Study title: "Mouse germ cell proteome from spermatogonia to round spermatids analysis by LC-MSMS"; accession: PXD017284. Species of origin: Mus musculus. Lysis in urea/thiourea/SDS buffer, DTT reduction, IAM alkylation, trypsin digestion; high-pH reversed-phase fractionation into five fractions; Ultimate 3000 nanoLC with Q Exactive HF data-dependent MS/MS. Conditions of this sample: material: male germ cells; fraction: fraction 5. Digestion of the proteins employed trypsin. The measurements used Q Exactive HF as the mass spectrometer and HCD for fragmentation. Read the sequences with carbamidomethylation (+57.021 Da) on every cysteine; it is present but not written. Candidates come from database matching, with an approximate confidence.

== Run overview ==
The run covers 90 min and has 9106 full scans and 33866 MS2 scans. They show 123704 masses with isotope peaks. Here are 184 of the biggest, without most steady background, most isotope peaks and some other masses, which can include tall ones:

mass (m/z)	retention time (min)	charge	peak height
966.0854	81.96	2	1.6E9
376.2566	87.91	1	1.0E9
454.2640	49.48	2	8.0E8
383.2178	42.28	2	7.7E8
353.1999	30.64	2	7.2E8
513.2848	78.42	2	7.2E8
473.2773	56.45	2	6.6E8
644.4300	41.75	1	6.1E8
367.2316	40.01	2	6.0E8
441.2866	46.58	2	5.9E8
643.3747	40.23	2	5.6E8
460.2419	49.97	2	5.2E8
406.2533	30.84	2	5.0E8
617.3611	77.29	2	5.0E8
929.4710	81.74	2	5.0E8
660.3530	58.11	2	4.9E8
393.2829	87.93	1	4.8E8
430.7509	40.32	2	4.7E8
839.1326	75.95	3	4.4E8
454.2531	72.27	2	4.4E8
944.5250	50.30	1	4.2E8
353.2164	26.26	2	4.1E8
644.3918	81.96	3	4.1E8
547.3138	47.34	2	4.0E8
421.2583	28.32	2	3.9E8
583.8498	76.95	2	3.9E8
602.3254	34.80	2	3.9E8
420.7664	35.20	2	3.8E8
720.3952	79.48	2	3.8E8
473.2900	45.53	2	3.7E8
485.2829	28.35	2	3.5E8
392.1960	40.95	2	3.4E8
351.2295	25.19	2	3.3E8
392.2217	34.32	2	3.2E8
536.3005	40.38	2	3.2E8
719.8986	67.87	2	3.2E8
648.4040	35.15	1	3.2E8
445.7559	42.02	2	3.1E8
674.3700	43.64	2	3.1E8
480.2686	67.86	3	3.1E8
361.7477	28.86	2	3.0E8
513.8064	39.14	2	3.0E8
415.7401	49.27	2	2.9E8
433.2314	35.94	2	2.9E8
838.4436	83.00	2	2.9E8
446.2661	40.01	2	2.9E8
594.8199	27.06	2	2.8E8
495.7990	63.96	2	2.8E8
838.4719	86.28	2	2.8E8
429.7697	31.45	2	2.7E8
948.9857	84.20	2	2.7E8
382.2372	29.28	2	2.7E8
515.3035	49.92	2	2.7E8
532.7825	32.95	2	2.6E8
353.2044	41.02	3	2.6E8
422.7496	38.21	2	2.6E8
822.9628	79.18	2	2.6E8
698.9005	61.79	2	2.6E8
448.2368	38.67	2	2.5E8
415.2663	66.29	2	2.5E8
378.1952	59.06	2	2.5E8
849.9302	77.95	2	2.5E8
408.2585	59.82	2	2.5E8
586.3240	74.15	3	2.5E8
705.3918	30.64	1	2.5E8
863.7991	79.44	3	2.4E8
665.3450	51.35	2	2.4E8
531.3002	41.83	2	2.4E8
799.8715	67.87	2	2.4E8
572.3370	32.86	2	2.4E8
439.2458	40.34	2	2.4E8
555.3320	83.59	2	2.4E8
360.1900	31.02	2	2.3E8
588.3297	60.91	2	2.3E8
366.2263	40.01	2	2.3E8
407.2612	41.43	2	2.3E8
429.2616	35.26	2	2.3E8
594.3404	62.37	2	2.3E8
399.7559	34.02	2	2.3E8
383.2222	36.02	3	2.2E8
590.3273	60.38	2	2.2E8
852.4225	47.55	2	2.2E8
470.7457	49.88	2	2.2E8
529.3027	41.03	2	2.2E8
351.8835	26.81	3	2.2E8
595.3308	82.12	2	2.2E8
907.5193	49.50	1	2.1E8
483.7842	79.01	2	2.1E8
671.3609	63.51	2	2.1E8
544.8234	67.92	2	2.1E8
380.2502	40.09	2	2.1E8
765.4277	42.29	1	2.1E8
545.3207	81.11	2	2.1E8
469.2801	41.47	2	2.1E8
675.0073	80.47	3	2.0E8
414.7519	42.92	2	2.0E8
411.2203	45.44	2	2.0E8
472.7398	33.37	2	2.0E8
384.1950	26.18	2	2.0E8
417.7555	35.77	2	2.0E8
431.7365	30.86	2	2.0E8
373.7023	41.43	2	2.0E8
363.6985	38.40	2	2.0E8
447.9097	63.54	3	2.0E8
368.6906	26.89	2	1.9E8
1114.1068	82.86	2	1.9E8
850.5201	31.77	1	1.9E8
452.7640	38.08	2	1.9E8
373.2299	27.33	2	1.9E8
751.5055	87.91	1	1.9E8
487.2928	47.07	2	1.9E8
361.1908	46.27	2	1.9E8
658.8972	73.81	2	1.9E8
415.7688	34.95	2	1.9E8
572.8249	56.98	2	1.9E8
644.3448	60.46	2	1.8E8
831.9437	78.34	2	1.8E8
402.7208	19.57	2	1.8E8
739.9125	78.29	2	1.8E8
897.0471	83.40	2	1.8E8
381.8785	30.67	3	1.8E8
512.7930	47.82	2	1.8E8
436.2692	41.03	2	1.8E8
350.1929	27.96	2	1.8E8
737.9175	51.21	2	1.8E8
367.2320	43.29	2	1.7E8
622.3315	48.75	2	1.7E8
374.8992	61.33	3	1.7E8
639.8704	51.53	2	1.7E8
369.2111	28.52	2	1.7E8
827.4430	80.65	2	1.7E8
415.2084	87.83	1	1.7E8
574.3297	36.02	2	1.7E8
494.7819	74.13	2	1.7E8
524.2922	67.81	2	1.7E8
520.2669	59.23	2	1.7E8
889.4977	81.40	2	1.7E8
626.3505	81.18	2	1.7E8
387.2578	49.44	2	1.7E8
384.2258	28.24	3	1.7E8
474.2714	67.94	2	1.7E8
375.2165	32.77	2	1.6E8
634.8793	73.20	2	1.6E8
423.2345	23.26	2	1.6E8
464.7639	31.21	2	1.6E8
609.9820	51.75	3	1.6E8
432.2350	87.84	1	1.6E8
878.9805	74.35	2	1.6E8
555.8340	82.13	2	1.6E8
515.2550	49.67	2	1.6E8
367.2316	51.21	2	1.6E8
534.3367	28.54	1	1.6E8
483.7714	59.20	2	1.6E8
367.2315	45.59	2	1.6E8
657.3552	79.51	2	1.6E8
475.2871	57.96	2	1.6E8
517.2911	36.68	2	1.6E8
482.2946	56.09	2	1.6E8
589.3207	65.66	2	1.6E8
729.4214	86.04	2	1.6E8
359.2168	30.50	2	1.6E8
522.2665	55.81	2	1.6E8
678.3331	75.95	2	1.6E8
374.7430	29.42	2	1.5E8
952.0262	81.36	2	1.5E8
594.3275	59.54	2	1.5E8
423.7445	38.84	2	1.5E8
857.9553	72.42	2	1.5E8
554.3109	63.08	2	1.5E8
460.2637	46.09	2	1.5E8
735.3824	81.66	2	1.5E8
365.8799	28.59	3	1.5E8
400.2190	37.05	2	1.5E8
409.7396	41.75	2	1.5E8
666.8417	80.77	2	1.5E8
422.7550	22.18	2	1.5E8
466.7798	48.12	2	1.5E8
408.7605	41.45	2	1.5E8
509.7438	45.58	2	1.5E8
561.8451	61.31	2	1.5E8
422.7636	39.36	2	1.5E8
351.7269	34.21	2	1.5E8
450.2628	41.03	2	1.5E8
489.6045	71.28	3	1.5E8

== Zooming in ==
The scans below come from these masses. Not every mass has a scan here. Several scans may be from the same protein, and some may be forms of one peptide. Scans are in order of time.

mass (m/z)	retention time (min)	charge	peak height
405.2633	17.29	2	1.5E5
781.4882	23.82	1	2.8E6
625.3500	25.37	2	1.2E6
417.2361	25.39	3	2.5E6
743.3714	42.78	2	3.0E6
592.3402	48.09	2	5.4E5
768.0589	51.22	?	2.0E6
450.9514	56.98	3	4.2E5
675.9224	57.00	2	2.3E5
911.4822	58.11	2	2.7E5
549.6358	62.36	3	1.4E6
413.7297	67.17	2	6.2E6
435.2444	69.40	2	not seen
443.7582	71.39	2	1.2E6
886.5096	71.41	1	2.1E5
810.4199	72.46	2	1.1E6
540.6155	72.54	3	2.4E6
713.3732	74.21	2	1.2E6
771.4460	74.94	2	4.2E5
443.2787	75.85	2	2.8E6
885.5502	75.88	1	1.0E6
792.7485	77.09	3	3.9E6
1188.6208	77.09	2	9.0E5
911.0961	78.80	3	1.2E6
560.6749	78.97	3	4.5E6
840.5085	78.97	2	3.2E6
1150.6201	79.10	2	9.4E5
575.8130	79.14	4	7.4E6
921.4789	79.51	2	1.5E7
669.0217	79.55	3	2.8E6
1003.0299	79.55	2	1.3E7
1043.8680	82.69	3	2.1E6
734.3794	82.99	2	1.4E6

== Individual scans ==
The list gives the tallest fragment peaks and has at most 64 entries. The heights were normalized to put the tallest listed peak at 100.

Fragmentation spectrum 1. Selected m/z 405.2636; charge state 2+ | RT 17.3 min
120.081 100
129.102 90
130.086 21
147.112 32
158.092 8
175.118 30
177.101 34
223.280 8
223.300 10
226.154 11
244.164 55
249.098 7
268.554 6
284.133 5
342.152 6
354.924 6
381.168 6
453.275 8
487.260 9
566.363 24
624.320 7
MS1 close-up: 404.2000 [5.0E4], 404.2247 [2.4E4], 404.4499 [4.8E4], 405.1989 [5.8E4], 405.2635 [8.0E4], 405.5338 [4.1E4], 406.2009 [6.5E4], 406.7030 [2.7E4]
Assignment: KPILNPK, likely; or GGIKPIPK, unlikely
Protein: Cation channel sperm-associated targeting subunit tau (C2cd6, A0A5F8MPU3), if the peptide is right
Interpreted peaks (first sequence): 129.102 (y1-H2O); 244.164 (y2); 147.112 (y1); 566.363 (b5); 130.086 (y1-NH3); 226.154 (b2)

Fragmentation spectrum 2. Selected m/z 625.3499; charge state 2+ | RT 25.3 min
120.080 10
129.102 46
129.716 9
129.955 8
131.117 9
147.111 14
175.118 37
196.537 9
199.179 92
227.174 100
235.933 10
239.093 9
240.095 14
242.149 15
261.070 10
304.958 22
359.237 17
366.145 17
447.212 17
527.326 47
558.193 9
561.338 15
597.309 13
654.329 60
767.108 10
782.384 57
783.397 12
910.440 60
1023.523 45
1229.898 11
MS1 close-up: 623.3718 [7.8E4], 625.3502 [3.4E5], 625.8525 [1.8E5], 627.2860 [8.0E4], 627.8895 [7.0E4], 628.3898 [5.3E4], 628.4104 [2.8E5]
Assignment: LLIQQGPSHTR, confident
Protein: Ankyrin repeat and SAM domain-containing protein 1A (Anks1a, P59672)
Interpreted peaks: 227.174 (b2); 199.179 (a2); 654.329 (y6); 910.440 (y8); 782.384 (y7); 1023.523 (y9); 175.118 (y1); 447.212 (y8-NH3²⁺); 242.149 (internal-IQ); 597.309 (y5)

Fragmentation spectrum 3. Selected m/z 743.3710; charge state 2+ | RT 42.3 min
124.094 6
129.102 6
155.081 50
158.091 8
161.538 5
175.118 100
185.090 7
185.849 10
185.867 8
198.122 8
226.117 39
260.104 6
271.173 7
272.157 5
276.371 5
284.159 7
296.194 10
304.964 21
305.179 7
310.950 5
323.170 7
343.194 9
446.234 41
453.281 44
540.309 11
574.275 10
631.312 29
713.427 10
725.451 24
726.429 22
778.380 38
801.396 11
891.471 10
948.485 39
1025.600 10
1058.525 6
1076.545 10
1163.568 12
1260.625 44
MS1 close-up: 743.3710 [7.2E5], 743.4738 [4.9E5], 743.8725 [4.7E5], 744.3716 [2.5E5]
Assignment: no confident match

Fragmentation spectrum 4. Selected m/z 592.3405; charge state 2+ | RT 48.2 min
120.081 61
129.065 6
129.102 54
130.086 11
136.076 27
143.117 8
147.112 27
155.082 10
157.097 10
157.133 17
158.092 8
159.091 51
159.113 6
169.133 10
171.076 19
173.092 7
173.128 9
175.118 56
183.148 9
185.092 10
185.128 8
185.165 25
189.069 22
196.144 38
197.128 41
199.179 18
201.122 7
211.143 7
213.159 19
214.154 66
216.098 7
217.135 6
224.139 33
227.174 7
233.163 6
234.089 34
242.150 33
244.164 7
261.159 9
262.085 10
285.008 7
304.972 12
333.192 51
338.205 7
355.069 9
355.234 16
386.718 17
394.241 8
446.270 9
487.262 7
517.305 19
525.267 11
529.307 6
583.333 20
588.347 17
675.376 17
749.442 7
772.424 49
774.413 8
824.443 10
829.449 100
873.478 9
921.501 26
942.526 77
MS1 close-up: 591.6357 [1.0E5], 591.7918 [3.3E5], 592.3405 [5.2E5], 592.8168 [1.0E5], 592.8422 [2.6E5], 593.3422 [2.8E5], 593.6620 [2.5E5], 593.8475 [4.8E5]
Assignment: QLLGPSAAALSR, confident
Protein: Pleckstrin homology domain-containing family G member 2 (Plekhg2, Q6KAU7)
Interpreted peaks: 829.449 (y9); 942.526 (y10); 214.154 (a2); 175.118 (y1); 772.424 (y8); 242.150 (b2); 224.139 (b2-H2O); 583.333 (parent-H2O²⁺); 517.305 (y5); 199.179 (internal-LL-CO); 157.133 (internal-AL-CO); 386.718 (y8²⁺); 675.376 (y7); 588.347 (y6); 355.234 (b3); 185.092 (internal-PS); 157.097 (internal-PS-CO); 155.082 (internal-GP); 173.128 (internal-LS-CO); 446.270 (y4); 185.128 (internal-AL); 394.241 (b4-H2O); 158.092 (y1-NH3); 338.205 (b3-NH3); 227.174 (internal-LL); 201.122 (internal-LS)

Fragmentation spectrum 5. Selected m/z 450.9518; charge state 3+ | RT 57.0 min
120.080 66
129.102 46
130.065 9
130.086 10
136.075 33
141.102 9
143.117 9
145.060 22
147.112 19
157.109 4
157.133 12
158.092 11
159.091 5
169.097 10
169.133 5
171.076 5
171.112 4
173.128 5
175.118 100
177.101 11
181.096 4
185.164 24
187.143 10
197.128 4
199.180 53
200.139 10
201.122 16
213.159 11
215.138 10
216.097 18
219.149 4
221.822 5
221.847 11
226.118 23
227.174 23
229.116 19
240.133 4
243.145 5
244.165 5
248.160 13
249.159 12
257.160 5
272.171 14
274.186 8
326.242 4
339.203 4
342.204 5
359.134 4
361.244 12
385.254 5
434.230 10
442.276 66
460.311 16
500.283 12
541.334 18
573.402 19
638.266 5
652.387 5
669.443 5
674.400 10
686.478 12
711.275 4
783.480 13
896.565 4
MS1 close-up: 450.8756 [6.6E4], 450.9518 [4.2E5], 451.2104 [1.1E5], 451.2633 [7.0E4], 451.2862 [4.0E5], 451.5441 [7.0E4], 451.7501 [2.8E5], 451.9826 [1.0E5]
Assignment: LLVELNKVPAVR, confident
Protein: Phosphatidylinositol 3,4,5-trisphosphate-dependent Rac exchanger 1 protein (Prex1, Q69ZK0)
Interpreted peaks: 175.118 (y1); 442.276 (y4); 199.180 (a2); 227.174 (b2); 783.480 (y7); 158.092 (y1-NH3); 274.186 (y2); 257.160 (y2-NH3); 669.443 (y6); 342.204 (internal-LVE); 896.565 (y8); 326.242 (b3); 157.109 (y1-H2O)

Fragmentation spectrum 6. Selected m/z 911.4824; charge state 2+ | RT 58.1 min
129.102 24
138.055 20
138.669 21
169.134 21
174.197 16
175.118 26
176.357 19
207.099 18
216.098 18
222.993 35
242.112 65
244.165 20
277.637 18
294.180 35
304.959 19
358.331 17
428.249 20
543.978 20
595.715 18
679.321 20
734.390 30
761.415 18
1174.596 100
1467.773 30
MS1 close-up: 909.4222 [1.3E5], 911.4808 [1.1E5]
Assignment: SGPLPPVPMGGAPPPPTPR, probable
Protein: Actin nucleation-promoting factor WAS (Was, P70315)
Interpreted peaks: 1174.596 (y12); 242.112 (b3); 294.180 (internal-PPV); 1467.773 (y15); 734.390 (y15²⁺); 175.118 (y1)

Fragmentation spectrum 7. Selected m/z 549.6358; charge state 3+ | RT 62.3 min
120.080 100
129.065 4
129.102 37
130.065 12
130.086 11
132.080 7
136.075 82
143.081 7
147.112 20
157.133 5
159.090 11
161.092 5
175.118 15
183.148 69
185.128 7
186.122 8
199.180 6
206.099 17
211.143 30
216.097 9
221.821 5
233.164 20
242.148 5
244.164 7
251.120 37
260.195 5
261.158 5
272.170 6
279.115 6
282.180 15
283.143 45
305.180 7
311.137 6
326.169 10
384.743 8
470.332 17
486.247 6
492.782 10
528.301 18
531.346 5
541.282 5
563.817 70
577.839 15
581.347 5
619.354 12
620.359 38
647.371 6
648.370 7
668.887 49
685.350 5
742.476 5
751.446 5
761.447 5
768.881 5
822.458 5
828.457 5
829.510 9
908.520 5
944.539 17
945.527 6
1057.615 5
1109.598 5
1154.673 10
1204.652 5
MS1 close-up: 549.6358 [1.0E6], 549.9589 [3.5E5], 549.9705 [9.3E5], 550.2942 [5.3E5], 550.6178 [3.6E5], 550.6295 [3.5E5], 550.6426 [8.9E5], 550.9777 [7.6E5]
Assignment: YFPLAASEGLAVRPR, confident
Protein: Ankyrin repeat and SAM domain-containing protein 1A (Anks1a, P59672)
Interpreted peaks: 120.080 (imm(F)); 136.075 (imm(Y)); 563.817 (y11²⁺); 183.148 (internal-PL-CO); 668.887 (y13²⁺); 283.143 (a2); 620.359 (y12²⁺); 211.143 (internal-PL); 528.301 (y10²⁺); 282.180 (internal-PLA); 175.118 (y1); 492.782 (y9²⁺); 384.743 (y7²⁺); 143.081 (internal-AA); 185.128 (internal-LA); 272.170 (y2); 311.137 (b2); 157.133 (internal-LA-CO); 242.148 (internal-GLA); 581.347 (y5-NH3); 1109.598 (y11-NH3); 751.446 (y7-NH3)

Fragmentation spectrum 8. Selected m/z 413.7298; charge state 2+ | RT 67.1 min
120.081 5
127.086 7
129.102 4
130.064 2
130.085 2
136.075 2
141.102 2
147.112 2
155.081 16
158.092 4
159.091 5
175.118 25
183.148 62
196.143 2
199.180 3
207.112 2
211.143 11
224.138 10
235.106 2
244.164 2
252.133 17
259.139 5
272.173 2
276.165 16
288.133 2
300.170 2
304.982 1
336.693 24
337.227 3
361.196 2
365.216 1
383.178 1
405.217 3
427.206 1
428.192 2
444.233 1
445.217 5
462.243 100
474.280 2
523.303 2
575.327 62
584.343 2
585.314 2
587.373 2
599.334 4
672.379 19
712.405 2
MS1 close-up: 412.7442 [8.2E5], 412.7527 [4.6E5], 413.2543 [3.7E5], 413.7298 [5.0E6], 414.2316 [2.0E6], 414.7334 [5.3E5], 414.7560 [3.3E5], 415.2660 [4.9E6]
Assignment: LPPGWTR, likely
Protein: WD repeat-containing protein 81 (Wdr81, Q5ND34), if the peptide is right
Interpreted peaks: 462.243 (y3); 183.148 (a2); 175.118 (y1); 252.133 (internal-PPG); 276.165 (y2); 155.081 (internal-PG); 211.143 (b2); 127.086 (internal-PG-CO); 159.091 (imm(W)); 259.139 (y2-NH3); 445.217 (y3-NH3); 158.092 (y1-NH3); 405.217 (parent-NH3²⁺); 288.133 (internal-WT); 365.216 (b4); 444.233 (y3-H2O)

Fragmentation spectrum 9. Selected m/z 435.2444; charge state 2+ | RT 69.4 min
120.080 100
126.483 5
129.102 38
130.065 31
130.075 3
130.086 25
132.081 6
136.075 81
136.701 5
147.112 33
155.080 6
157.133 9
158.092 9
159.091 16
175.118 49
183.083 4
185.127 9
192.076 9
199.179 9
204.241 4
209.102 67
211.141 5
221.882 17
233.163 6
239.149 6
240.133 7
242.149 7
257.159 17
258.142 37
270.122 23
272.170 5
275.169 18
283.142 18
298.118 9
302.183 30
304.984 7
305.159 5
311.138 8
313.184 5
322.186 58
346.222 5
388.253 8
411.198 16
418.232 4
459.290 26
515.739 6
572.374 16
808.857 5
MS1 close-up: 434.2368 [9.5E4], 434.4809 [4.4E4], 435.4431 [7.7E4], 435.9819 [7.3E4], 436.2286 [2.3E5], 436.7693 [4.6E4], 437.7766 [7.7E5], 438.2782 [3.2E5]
Assignment: (pyro)-QWLAIQK, confident
Protein: Protein AATF (Aatf, Q9JKX4)
Interpreted peaks: 129.102 (y1-H2O); 258.142 (y2-NH3); 147.112 (y1); 459.290 (y4); 130.086 (y1-NH3); 270.122 (a2); 275.169 (y2); 257.159 (y2-H2O); 159.091 (imm(W)); 572.374 (y5); 411.198 (b3); 298.118 (b2); 388.253 (y3); 313.184 (internal-AIQ)

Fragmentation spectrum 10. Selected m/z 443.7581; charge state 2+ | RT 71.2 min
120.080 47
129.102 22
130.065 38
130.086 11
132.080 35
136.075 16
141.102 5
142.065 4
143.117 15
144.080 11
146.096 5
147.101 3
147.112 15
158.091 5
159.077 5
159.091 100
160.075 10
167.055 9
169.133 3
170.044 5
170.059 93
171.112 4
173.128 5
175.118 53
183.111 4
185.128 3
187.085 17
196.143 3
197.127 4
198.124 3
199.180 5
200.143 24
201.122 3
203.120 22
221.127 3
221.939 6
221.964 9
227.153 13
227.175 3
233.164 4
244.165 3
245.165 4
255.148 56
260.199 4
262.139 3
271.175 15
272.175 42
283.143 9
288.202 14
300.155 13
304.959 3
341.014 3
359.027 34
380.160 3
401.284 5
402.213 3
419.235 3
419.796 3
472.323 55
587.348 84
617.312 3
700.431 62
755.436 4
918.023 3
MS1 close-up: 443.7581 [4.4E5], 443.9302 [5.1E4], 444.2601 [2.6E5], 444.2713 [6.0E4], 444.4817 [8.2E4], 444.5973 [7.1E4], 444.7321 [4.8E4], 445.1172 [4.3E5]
Assignment: WLDALIR, confident
Protein: Phosphatidylinositol 3,4,5-trisphosphate-dependent Rac exchanger 1 protein (Prex1, Q69ZK0)
Interpreted peaks: 159.091 (imm(W)); 587.348 (y5); 700.431 (y6); 472.323 (y4); 175.118 (y1); 272.175 (a2); 271.175 (y2-NH3); 288.202 (y2); 300.155 (internal-LDA); 158.091 (y1-NH3); 401.284 (y3); 199.180 (internal-LI-CO); 227.175 (internal-LI); 185.128 (internal-AL)

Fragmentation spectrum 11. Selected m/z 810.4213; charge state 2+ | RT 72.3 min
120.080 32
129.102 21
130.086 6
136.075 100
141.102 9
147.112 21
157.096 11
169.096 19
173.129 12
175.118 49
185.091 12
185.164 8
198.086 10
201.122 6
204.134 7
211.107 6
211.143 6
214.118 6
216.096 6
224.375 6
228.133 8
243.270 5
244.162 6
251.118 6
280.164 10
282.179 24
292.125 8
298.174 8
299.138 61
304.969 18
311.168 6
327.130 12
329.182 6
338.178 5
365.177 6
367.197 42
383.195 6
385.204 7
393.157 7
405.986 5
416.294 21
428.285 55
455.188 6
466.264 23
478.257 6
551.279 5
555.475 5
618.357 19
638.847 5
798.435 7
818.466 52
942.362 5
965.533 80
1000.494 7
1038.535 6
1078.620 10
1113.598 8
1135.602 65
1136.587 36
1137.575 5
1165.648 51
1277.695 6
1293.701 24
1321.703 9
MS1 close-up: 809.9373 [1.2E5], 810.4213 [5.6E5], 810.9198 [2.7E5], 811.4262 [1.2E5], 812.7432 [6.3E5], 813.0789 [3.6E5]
Assignment: YYQSLFSLSDLKR, confident
Protein: Ribosomal oxygenase 2 (Riox2, Q8CD15)
Interpreted peaks: 136.075 (imm(Y)); 965.533 (y8); 299.138 (a2); 818.466 (y7); 1165.648 (y10); 175.118 (y1); 120.080 (imm(F)); 1293.701 (y11); 416.294 (y3); 618.357 (y5); 173.129 (internal-SL-CO); 327.130 (b2); 1078.620 (y9); 198.086 (internal-QS-H2O); 292.125 (internal-YQ); 216.096 (internal-QS); 455.188 (b3); 201.122 (internal-SL); 329.182 (internal-QSL); 311.168 (internal-QSL-H2O); 638.847 (y11-NH3²⁺)

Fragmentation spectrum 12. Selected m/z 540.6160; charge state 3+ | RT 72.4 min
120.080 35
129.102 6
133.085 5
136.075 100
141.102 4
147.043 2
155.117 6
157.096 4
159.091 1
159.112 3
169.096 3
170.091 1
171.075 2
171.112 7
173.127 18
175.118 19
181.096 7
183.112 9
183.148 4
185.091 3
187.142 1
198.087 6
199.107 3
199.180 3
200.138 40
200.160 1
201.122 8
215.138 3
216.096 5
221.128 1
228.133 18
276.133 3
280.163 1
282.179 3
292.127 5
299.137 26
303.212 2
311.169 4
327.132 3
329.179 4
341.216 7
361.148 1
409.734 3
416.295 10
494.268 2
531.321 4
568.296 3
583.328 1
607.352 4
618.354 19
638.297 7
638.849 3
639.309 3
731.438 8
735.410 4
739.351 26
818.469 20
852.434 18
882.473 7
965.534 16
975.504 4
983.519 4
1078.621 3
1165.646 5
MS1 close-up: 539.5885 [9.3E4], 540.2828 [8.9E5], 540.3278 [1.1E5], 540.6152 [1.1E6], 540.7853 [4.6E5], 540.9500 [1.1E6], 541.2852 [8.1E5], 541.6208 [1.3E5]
The same neutral mass as scan 11, at another charge and at about the same time. Recurring here: that scan's b2, y1, y3, y5, y7, y8, y9 and y10.
Assignment: YYQSLFSLSDLKR, confident
Protein: Ribosomal oxygenase 2 (Riox2, Q8CD15)
Interpreted peaks: 136.075 (imm(Y)); 200.138 (y3-NH3²⁺); 120.080 (imm(F)); 299.137 (a2); 818.469 (y7); 175.118 (y1); 618.354 (y5); 173.127 (internal-SL-CO); 965.534 (y8); 416.295 (y3); 183.112 (internal-SL-H2O); 731.438 (y6); 201.122 (internal-SL); 198.087 (internal-QS-H2O); 216.096 (internal-QS); 292.127 (internal-YQ); 1165.646 (y10); 329.179 (internal-QSL); 311.169 (internal-QSL-H2O); 531.321 (y4); 409.734 (y7²⁺); 327.132 (b2); 1078.621 (y9); 638.849 (y11-NH3²⁺); 303.212 (y2); 583.328 (y10²⁺)

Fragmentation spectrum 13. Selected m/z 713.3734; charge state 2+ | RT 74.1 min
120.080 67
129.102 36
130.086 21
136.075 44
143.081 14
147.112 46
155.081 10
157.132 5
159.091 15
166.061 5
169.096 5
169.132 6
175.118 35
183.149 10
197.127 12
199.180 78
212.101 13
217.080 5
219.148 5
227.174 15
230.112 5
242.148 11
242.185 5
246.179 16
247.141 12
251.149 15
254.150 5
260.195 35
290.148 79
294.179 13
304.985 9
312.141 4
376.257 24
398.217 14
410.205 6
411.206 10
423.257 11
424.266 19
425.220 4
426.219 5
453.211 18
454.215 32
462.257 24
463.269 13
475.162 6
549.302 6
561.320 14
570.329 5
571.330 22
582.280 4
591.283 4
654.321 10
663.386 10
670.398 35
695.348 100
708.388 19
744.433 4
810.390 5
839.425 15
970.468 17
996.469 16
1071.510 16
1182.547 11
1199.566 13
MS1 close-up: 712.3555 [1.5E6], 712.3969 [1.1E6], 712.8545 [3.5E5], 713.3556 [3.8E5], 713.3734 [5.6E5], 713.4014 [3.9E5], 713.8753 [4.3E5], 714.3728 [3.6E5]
Assignment: LIQTMMFVSEVK, confident
Protein: CCR4-NOT transcription complex subunit 6-like (Cnot6l, Q8VEG6)
Interpreted peaks: 199.180 (a2); 120.080 (imm(F)); 147.112 (y1); 129.102 (y1-H2O); 462.257 (y4); 130.086 (y1-NH3); 708.388 (y6); 970.468 (y8); 1071.510 (y9); 246.179 (y2); 839.425 (y7); 227.174 (b2); 561.320 (y5); 1199.566 (y10); 1182.547 (y10-NH3); 411.206 (y7-H2O²⁺); 591.283 (y10-H2O²⁺)

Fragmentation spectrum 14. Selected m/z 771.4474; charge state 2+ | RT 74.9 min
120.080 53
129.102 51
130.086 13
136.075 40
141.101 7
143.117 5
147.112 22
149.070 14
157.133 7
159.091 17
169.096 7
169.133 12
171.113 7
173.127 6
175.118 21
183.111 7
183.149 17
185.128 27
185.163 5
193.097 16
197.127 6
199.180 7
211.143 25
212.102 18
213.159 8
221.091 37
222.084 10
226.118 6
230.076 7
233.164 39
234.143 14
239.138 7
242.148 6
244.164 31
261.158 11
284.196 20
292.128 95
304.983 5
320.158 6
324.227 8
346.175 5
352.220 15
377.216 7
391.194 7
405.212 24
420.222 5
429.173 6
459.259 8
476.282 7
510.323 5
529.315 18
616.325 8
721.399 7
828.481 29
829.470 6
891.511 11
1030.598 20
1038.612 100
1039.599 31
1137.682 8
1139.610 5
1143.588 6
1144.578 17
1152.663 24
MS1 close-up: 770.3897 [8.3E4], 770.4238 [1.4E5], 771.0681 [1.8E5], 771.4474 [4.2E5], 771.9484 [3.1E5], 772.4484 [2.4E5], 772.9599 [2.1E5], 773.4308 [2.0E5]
Assignment: GYALVPIIVSPSTPK, confident
Protein: TATA element modulatory factor (Tmf1, B9EKI3)
Interpreted peaks: 1038.612 (y10); 292.128 (b3); 129.102 (y1-H2O); 136.075 (imm(Y)); 221.091 (b2); 244.164 (y2); 828.481 (y8); 405.212 (b4); 147.112 (y1); 284.196 (internal-ALV); 193.097 (a2); 130.086 (y1-NH3); 324.227 (internal-PII); 1137.682 (y11); 616.325 (y6); 377.216 (a4); 510.323 (internal-PIIVS)

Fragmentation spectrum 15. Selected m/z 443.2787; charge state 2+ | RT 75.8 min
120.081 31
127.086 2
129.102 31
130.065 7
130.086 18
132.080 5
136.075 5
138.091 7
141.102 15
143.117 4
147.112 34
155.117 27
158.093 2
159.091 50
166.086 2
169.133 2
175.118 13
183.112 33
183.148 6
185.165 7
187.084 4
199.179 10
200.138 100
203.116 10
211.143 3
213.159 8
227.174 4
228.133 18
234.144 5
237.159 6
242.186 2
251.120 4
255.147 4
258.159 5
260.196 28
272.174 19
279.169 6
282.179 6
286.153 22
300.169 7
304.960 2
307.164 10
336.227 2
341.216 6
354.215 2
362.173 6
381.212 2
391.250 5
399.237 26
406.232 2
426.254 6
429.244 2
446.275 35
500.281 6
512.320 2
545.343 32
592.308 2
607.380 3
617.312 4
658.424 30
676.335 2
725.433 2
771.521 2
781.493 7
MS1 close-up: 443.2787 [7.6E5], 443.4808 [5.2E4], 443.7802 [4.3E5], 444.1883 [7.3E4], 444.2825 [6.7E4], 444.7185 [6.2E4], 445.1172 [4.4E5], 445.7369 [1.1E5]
Assignment: NLLVWIK, confident
Protein: Ubiquitin-related modifier 1 (Urm1, Q9D2P4)
Interpreted peaks: 200.138 (a2); 159.091 (imm(W)); 446.275 (y3); 147.112 (y1); 545.343 (y4); 129.102 (y1-H2O); 658.424 (y5); 260.196 (y2); 399.237 (internal-LVW); 286.153 (internal-VW); 272.174 (internal-WI-CO); 130.086 (y1-NH3); 228.133 (b2); 199.179 (internal-LL-CO); 213.159 (internal-LV); 300.169 (internal-WI); 185.165 (internal-LV-CO); 341.216 (b3); 258.159 (internal-VW-CO); 227.174 (internal-LL); 242.186 (y2-H2O); 512.320 (internal-LLVW); 429.244 (y3-NH3)

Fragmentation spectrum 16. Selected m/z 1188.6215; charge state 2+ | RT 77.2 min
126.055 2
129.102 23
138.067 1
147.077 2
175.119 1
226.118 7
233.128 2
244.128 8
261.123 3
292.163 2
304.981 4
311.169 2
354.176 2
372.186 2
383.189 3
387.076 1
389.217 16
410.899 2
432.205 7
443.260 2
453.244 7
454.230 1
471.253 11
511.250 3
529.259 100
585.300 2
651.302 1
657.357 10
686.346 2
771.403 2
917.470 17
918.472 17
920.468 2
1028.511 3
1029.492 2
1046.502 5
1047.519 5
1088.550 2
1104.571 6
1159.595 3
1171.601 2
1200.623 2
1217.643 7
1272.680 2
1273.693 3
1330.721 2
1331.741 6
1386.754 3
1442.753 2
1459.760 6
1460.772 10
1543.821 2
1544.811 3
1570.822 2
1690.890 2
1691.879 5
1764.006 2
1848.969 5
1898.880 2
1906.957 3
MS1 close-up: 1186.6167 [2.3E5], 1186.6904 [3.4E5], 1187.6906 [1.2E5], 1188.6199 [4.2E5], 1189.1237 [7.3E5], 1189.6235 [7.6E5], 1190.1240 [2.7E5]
Assignment: GADKVNTFSALLLEPYKPPSTQ, confident
Protein: ATPase GET3 (Get3, O54984)
Interpreted peaks: 529.259 (y5); 918.472 (y8 isotope); 917.470 (y8); 389.217 (internal-PYK); 471.253 (b5); 657.357 (y6); 244.128 (internal-DK); 453.244 (b5-H2O); 1217.643 (b12); 432.205 (y4); 1104.571 (b11); 1459.760 (b14); 1046.502 (y9); 261.123 (internal-PY); 1544.811 (y14 isotope); 1273.693 (y11 isotope); 511.250 (y5-H2O); 383.189 (internal-PPST); 1028.511 (y9-H2O); 1159.595 (y10); 372.186 (b4); 354.176 (b4-H2O); 1543.821 (y14); 292.163 (internal-YK); 1330.721 (b13); 1029.492 (y9-NH3); 1272.680 (y11); 1200.623 (b12-NH3); 1690.890 (y15); 686.346 (b7); 443.260 (a5); 585.300 (b6); 1442.753 (b14-NH3); 233.128 (internal-PY-CO); 147.077 (y1); 454.230 (b5-NH3)

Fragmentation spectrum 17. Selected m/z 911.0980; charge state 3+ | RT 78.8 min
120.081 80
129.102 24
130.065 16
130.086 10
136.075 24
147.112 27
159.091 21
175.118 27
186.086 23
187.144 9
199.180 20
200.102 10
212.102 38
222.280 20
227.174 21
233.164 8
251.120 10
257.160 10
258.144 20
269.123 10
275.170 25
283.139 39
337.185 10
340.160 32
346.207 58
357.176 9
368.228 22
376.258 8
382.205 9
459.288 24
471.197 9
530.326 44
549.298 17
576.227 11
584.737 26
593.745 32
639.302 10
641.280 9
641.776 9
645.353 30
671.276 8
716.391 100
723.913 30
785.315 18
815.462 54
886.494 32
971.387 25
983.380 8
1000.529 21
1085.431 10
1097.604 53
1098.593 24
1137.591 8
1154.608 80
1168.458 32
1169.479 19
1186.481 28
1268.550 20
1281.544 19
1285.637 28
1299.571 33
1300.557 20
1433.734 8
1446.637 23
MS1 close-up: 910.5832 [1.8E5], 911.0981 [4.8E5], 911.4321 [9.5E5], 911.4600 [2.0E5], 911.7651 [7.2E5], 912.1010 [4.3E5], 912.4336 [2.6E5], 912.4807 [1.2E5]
Assignment: ANSSSSHNWNTLFMGPNAVADAIAQK, confident
Protein: Probable RNA-binding protein 19 (Rbm19, Q8R3C6)
Interpreted peaks: 716.391 (y7); 120.081 (imm(F)); 1154.608 (y12); 346.207 (y3); 815.462 (y8); 1097.604 (y11); 530.326 (y5); 283.139 (internal-PNA); 212.102 (internal-PN); 1299.571 (b12); 1168.458 (b11-H2O); 340.160 (internal-GPNA); 593.745 (b11²⁺); 886.494 (y9); 645.353 (y6); 1285.637 (y13); 1186.481 (b11); 147.112 (y1); 584.737 (b11-H2O²⁺); 971.387 (b9); 275.170 (y2); 459.288 (y4); 129.102 (y1-H2O); 186.086 (b2); 1446.637 (b13); 1000.529 (y10); 159.091 (imm(W)); 258.144 (y2-NH3); 1281.544 (b12-H2O); 785.315 (b8); 549.298 (y11²⁺); 1085.431 (b10); 257.160 (y2-H2O); 269.123 (internal-GPN); 130.086 (y1-NH3); 200.102 (internal-AQ); 382.205 (internal-PNAV); 641.776 (b12-NH3²⁺); 357.176 (internal-AVAD); 641.280 (b12-H2O²⁺); 671.276 (b7); 1137.591 (y12-NH3)

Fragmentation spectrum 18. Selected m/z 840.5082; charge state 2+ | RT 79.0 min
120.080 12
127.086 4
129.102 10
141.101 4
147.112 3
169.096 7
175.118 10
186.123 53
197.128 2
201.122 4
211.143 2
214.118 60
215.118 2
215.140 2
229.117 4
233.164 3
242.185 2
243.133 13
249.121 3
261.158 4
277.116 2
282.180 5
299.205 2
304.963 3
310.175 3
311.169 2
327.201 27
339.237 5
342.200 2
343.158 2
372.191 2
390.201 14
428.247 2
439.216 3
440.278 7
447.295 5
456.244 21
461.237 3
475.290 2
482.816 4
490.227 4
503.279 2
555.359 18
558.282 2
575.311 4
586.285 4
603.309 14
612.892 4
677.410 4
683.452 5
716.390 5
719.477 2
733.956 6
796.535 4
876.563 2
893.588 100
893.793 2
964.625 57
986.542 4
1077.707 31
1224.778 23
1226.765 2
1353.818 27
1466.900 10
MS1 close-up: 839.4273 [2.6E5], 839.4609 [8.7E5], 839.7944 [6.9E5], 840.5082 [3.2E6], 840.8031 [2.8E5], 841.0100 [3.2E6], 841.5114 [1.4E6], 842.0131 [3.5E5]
Assignment: NVIEFLAPLKPVAIR, confident
Protein: Probable RNA-binding protein 19 (Rbm19, Q8R3C6)
Interpreted peaks: 893.588 (y8); 214.118 (b2); 964.625 (y9); 186.123 (a2); 1077.707 (y10); 1353.818 (y12); 327.201 (b3); 1224.778 (y11); 456.244 (b4); 555.359 (y5); 390.201 (internal-IEF); 603.309 (b5); 243.133 (internal-IE); 120.080 (imm(F)); 1466.900 (y13); 175.118 (y1); 169.096 (internal-AP); 733.956 (y13²⁺); 339.237 (internal-PLK); 447.295 (y8²⁺); 716.390 (b6); 683.452 (y6); 282.180 (internal-LAP); 261.158 (internal-FL); 482.816 (y9²⁺); 796.535 (y7); 677.410 (y12²⁺); 141.101 (internal-AP-CO); 586.285 (b5-NH3); 612.892 (y11²⁺); 233.164 (internal-FL-CO); 439.216 (b4-NH3); 461.237 (internal-EFLA); 310.175 (b3-NH3); 249.121 (internal-EF-CO); 215.140 (internal-IE-CO); 215.118 (b2 isotope); 211.143 (internal-PL); 342.200 (internal-VIE); 876.563 (y8-NH3); 277.116 (internal-EF); 299.205 (a3); 197.128 (internal-PV); 372.191 (internal-IEF-H2O); 428.247 (a4); 242.185 (internal-LK)

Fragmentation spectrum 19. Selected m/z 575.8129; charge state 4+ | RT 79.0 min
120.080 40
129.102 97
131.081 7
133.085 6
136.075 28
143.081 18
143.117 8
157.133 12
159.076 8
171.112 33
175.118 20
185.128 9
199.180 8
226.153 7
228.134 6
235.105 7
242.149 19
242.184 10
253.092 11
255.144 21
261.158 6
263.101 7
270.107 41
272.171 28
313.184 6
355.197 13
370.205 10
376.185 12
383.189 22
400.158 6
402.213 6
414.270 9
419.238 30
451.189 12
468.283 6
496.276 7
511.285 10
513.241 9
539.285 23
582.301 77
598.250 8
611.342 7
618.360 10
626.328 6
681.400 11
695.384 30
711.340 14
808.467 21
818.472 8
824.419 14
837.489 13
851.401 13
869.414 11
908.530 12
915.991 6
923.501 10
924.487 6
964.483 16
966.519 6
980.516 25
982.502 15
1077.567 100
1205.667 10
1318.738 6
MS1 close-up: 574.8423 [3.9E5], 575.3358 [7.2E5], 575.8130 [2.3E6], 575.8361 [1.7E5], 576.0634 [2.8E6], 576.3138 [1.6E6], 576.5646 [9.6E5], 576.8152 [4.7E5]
Assignment: IGTPTHDFLLKPGDLLYFPR, confident
Protein: Ribosomal oxygenase 2 (Riox2, Q8CD15)
Interpreted peaks: 1077.567 (y9); 582.301 (y4); 270.107 (internal-PGD); 120.080 (imm(F)); 171.112 (b2); 419.238 (y3); 695.384 (y5); 272.171 (y2); 136.075 (imm(Y)); 980.516 (y8); 539.285 (y9²⁺); 383.189 (internal-PGDL); 808.467 (y6); 255.144 (y2-NH3); 175.118 (y1); 964.483 (b9-H2O); 982.502 (b9); 711.340 (internal-PTHDFL); 851.401 (b8-H2O); 376.185 (internal-DFL); 451.189 (internal-PTHD); 253.092 (internal-HD); 869.414 (b8); 1205.667 (y10); 242.184 (internal-LK); 923.501 (y7); 513.241 (internal-HDFL); 143.117 (a2); 159.076 (internal-GT); 263.101 (internal-DF); 496.276 (internal-PGDLL); 131.081 (internal-GT-CO); 226.153 (internal-KP); 235.105 (internal-DF-CO); 915.991 (y15²⁺); 400.158 (internal-HDF); 966.519 (y16²⁺); 261.158 (internal-FL); 402.213 (y3-NH3); 1318.738 (y11)

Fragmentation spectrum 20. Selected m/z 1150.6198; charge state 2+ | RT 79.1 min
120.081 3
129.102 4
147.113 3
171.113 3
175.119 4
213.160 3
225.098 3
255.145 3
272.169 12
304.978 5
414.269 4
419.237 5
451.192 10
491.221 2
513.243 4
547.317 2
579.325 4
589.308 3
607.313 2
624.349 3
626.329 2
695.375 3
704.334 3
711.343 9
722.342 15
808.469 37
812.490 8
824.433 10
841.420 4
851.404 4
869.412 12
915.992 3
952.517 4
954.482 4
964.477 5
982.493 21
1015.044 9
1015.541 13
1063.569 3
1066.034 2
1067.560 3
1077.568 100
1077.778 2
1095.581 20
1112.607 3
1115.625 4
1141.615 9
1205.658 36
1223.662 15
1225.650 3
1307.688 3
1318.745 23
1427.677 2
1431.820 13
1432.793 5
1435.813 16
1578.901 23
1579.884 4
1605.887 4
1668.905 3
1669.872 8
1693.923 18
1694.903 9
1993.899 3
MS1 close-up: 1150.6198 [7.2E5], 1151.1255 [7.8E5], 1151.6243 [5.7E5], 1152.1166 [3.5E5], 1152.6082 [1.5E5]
Same neutral mass as scan 19, in a different charge state and at about the same time. Recurring here: that scan's y2, y3, y5, y6, y9, y10, y11 and y15²⁺.
Assignment: IGTPTHDFLLKPGDLLYFPR, confident
Protein: Ribosomal oxygenase 2 (Riox2, Q8CD15)
Interpreted peaks: 1077.568 (y9); 808.469 (y6); 1205.658 (y10); 1578.901 (y13); 1318.745 (y11); 982.493 (b9); 1095.581 (b10); 1693.923 (y14); 1223.662 (b11); 722.342 (b7); 1431.820 (y12); 1015.541 (b18²⁺ isotope); 869.412 (b8); 272.169 (y2); 451.192 (internal-PTHD); 711.343 (internal-PTHDFL); 1141.615 (parent-H2O²⁺); 1015.044 (b18²⁺); 964.477 (b9-H2O); 419.237 (y3); 851.404 (b8-H2O); 513.243 (internal-HDFL); 841.420 (a8); 175.119 (y1); 579.325 (a6); 1063.569 (b19²⁺); 171.113 (b2); 704.334 (b7-H2O); 695.375 (y5); 589.308 (b6-H2O); 255.145 (y2-NH3); 915.992 (y15²⁺); 120.081 (imm(F)); 607.313 (b6)

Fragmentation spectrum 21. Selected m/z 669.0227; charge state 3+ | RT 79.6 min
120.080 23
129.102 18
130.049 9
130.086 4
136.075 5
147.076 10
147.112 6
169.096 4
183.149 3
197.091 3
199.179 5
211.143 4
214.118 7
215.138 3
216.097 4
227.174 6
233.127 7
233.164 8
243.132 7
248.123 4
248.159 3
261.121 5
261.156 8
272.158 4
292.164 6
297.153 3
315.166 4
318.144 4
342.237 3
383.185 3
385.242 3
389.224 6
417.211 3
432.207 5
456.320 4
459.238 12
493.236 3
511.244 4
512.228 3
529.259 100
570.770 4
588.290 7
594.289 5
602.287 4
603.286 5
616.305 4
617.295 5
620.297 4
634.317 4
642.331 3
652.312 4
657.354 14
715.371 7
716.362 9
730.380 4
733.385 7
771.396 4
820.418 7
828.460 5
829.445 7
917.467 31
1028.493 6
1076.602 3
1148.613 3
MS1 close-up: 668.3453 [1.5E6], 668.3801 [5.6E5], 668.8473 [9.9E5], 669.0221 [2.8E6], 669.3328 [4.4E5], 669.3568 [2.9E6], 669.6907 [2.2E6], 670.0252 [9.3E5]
Compared with scan 16, the neutral mass is about 371.18 Da lighter. Recurring here: that scan's y1, y4, y5, y6 and y8. Shifted by that mass: scan 16's b6 to 214.118 (b2 here), b7 to 315.166 (b3 here), b11 to 733.385 (b7 here).
Assignment: VNTFSALLLEPYKPPSTQ, confident
Protein: ATPase GET3 (Get3, O54984)
Interpreted peaks: 529.259 (y5); 917.467 (y8); 120.080 (imm(F)); 657.354 (y6); 459.238 (y8²⁺); 147.076 (y1); 716.362 (b7-NH3); 130.049 (y1-NH3); 715.371 (b7-H2O); 214.118 (b2); 733.385 (b7); 820.418 (y7); 233.127 (internal-PY-CO); 829.445 (b8-NH3); 243.132 (internal-LE); 292.164 (internal-YK); 227.174 (internal-LL); 1028.493 (y9-H2O); 136.075 (imm(Y)); 432.207 (y4); 261.121 (internal-PY); 199.179 (internal-LL-CO); 828.460 (b8-H2O); 602.287 (b6-H2O); 216.097 (internal-NT); 248.123 (y2); 272.158 (internal-SAL); 315.166 (b3); 511.244 (y5-H2O); 620.297 (b6); 512.228 (y5-NH3); 215.138 (internal-LE-CO); 197.091 (b2-NH3); 385.242 (internal-SALL); 297.153 (b3-H2O)

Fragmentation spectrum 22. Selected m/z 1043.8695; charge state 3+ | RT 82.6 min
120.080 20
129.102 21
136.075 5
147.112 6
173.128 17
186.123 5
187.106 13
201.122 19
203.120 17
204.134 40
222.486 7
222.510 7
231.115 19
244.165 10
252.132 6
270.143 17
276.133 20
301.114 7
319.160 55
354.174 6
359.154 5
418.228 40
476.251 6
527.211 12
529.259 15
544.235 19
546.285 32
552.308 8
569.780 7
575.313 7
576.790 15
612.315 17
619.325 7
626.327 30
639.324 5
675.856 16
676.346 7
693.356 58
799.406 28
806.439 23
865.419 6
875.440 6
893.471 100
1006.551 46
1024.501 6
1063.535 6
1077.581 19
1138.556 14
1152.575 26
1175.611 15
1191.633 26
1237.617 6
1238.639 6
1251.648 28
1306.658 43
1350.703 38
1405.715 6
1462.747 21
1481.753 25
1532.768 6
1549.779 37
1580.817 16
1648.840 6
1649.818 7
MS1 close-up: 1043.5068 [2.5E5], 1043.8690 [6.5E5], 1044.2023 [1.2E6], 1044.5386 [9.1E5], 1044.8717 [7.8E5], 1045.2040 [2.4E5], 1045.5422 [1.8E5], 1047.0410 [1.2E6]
Assignment: ISSVQFHPGAQVVMVSGVDNAISLFQVDGK, confident
Protein: U3 small nucleolar RNA-associated protein 18 homolog (Utp18, Q5SSI6)
Interpreted peaks: 893.471 (y8); 693.356 (y6); 319.160 (y3); 1006.551 (y9); 1306.658 (y12); 418.228 (y4); 204.134 (y2); 1350.703 (b13); 1549.779 (y15); 546.285 (y5); 626.327 (b12²⁺); 1251.648 (b12); 799.406 (b7); 1191.633 (y11); 1152.575 (b11); 1481.753 (b14); 806.439 (y7); 1462.747 (y14); 129.102 (y1-H2O); 276.133 (internal-QF); 120.080 (imm(F)); 201.122 (b2); 1077.581 (y10); 231.115 (internal-VM); 173.128 (a2); 270.143 (b3-H2O); 203.120 (internal-VM-CO); 1580.817 (b15); 675.856 (b13²⁺); 529.259 (y5-NH3); 576.790 (b11²⁺); 187.106 (y2-NH3); 552.308 (internal-PGAQVV); 301.114 (internal-DNA); 147.112 (y1); 1532.768 (y15-NH3); 1405.715 (y13); 1648.840 (y16); 354.174 (internal-PGAQ); 476.251 (internal-SLFQ); 186.123 (y2-H2O); 359.154 (internal-SGVD)

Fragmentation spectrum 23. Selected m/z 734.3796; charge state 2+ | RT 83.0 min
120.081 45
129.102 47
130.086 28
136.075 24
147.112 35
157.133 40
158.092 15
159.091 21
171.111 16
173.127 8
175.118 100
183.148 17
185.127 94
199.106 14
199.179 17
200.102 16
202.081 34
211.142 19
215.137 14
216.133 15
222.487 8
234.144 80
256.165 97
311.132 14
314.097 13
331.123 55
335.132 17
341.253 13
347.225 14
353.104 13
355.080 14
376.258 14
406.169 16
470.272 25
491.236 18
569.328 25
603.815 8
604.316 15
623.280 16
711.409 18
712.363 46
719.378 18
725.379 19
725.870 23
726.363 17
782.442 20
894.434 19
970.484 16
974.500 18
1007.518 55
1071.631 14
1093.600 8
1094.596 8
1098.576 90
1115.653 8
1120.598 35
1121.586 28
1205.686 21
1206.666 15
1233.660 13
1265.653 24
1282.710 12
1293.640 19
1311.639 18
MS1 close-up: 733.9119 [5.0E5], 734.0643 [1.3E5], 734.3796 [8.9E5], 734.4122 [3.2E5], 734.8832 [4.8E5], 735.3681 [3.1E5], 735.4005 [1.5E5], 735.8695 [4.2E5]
Assignment: SNEILTAIIQGMR with a sodium ion in place of a proton (+21.982 Da); the site is not settled, unlikely
Protein: Importin subunit beta-1 (Kpnb1, P70168), if the peptide is right
Interpreted peaks: 175.118 (y1); 202.081 (b2); 1265.653 (a12); 725.870 (parent-NH3²⁺); 1293.640 (b12); 725.379 (parent-H2O²⁺); 491.236 (y4); 604.316 (y5); 158.092 (y1-NH3); 353.104 (b3); 1115.653 (y10)

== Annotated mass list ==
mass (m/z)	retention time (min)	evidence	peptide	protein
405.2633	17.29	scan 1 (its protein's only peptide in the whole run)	KPILNPK (uncertain)	C2cd6, if the peptide is right (rests on one peptide)
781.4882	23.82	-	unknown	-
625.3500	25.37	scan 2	LLIQQGPSHTR	Anks1a
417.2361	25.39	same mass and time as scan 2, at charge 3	LLIQQGPSHTR	Anks1a
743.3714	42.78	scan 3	unknown	-
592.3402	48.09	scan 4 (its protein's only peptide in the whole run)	QLLGPSAAALSR	Plekhg2 (rests on one peptide)
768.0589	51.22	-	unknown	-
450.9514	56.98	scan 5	LLVELNKVPAVR	Prex1
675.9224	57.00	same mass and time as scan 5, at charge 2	LLVELNKVPAVR	Prex1
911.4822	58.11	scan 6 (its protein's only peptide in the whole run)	SGPLPPVPMGGAPPPPTPR	Was (rests on one peptide)
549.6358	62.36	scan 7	YFPLAASEGLAVRPR	Anks1a
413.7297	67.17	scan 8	LPPGWTR (uncertain)	Wdr81, if the peptide is right
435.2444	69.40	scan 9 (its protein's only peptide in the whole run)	(pyro)-QWLAIQK	Aatf (rests on one peptide)
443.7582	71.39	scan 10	WLDALIR	Prex1
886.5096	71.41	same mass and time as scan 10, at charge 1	WLDALIR	Prex1
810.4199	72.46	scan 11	YYQSLFSLSDLKR	Riox2
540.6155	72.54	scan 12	YYQSLFSLSDLKR	Riox2
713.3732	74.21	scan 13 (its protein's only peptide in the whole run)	LIQTMMFVSEVK	Cnot6l (rests on one peptide)
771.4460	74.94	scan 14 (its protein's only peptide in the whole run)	GYALVPIIVSPSTPK	Tmf1 (rests on one peptide)
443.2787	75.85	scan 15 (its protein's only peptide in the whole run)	NLLVWIK	Urm1 (rests on one peptide)
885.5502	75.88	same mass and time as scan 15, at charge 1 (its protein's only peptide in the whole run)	NLLVWIK	Urm1 (rests on one peptide)
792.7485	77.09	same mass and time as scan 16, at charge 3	GADKVNTFSALLLEPYKPPSTQ	Get3
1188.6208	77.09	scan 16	GADKVNTFSALLLEPYKPPSTQ	Get3
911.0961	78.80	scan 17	ANSSSSHNWNTLFMGPNAVADAIAQK	Rbm19
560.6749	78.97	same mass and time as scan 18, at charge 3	NVIEFLAPLKPVAIR	Rbm19
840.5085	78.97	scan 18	NVIEFLAPLKPVAIR	Rbm19
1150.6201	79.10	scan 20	IGTPTHDFLLKPGDLLYFPR	Riox2
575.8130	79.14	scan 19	IGTPTHDFLLKPGDLLYFPR	Riox2
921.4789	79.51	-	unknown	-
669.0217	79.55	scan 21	VNTFSALLLEPYKPPSTQ	Get3
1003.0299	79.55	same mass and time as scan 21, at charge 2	VNTFSALLLEPYKPPSTQ	Get3
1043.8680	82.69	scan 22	ISSVQFHPGAQVVMVSGVDNAISLFQVDGK	Utp18
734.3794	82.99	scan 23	SNEILTAIIQGMR, carrying a sodium ion in place of a proton (+21.982 Da) at an undetermined site (only a guess)	Kpnb1, if the peptide is right

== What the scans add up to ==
- Scans 2 and 7: 2 peptides of Ankyrin repeat and SAM domain-containing protein 1A (Anks1a, P59672). These scans cover residues 127-137 and 444-458 of its 1150 residues.
- Scans 5 and 10: 2 peptides of Phosphatidylinositol 3,4,5-trisphosphate-dependent Rac exchanger 1 protein (Prex1, Q69ZK0). These scans cover residues 153-164 and 378-384 of its 1650 residues.
- Scans 11, 12, 19 and 20: 2 peptides of Ribosomal oxygenase 2 (Riox2, Q8CD15). These scans cover residues 76-88 and 217-236 of its 465 residues.
- Scans 16 and 21: 2 peptides of ATPase GET3 (Get3, O54984). These scans cover residues 327-348 of its 348 residues.
- Scans 17 and 18: 2 peptides of Probable RNA-binding protein 19 (Rbm19, Q8R3C6). These scans cover residues 308-322 and 503-528 of its 952 residues.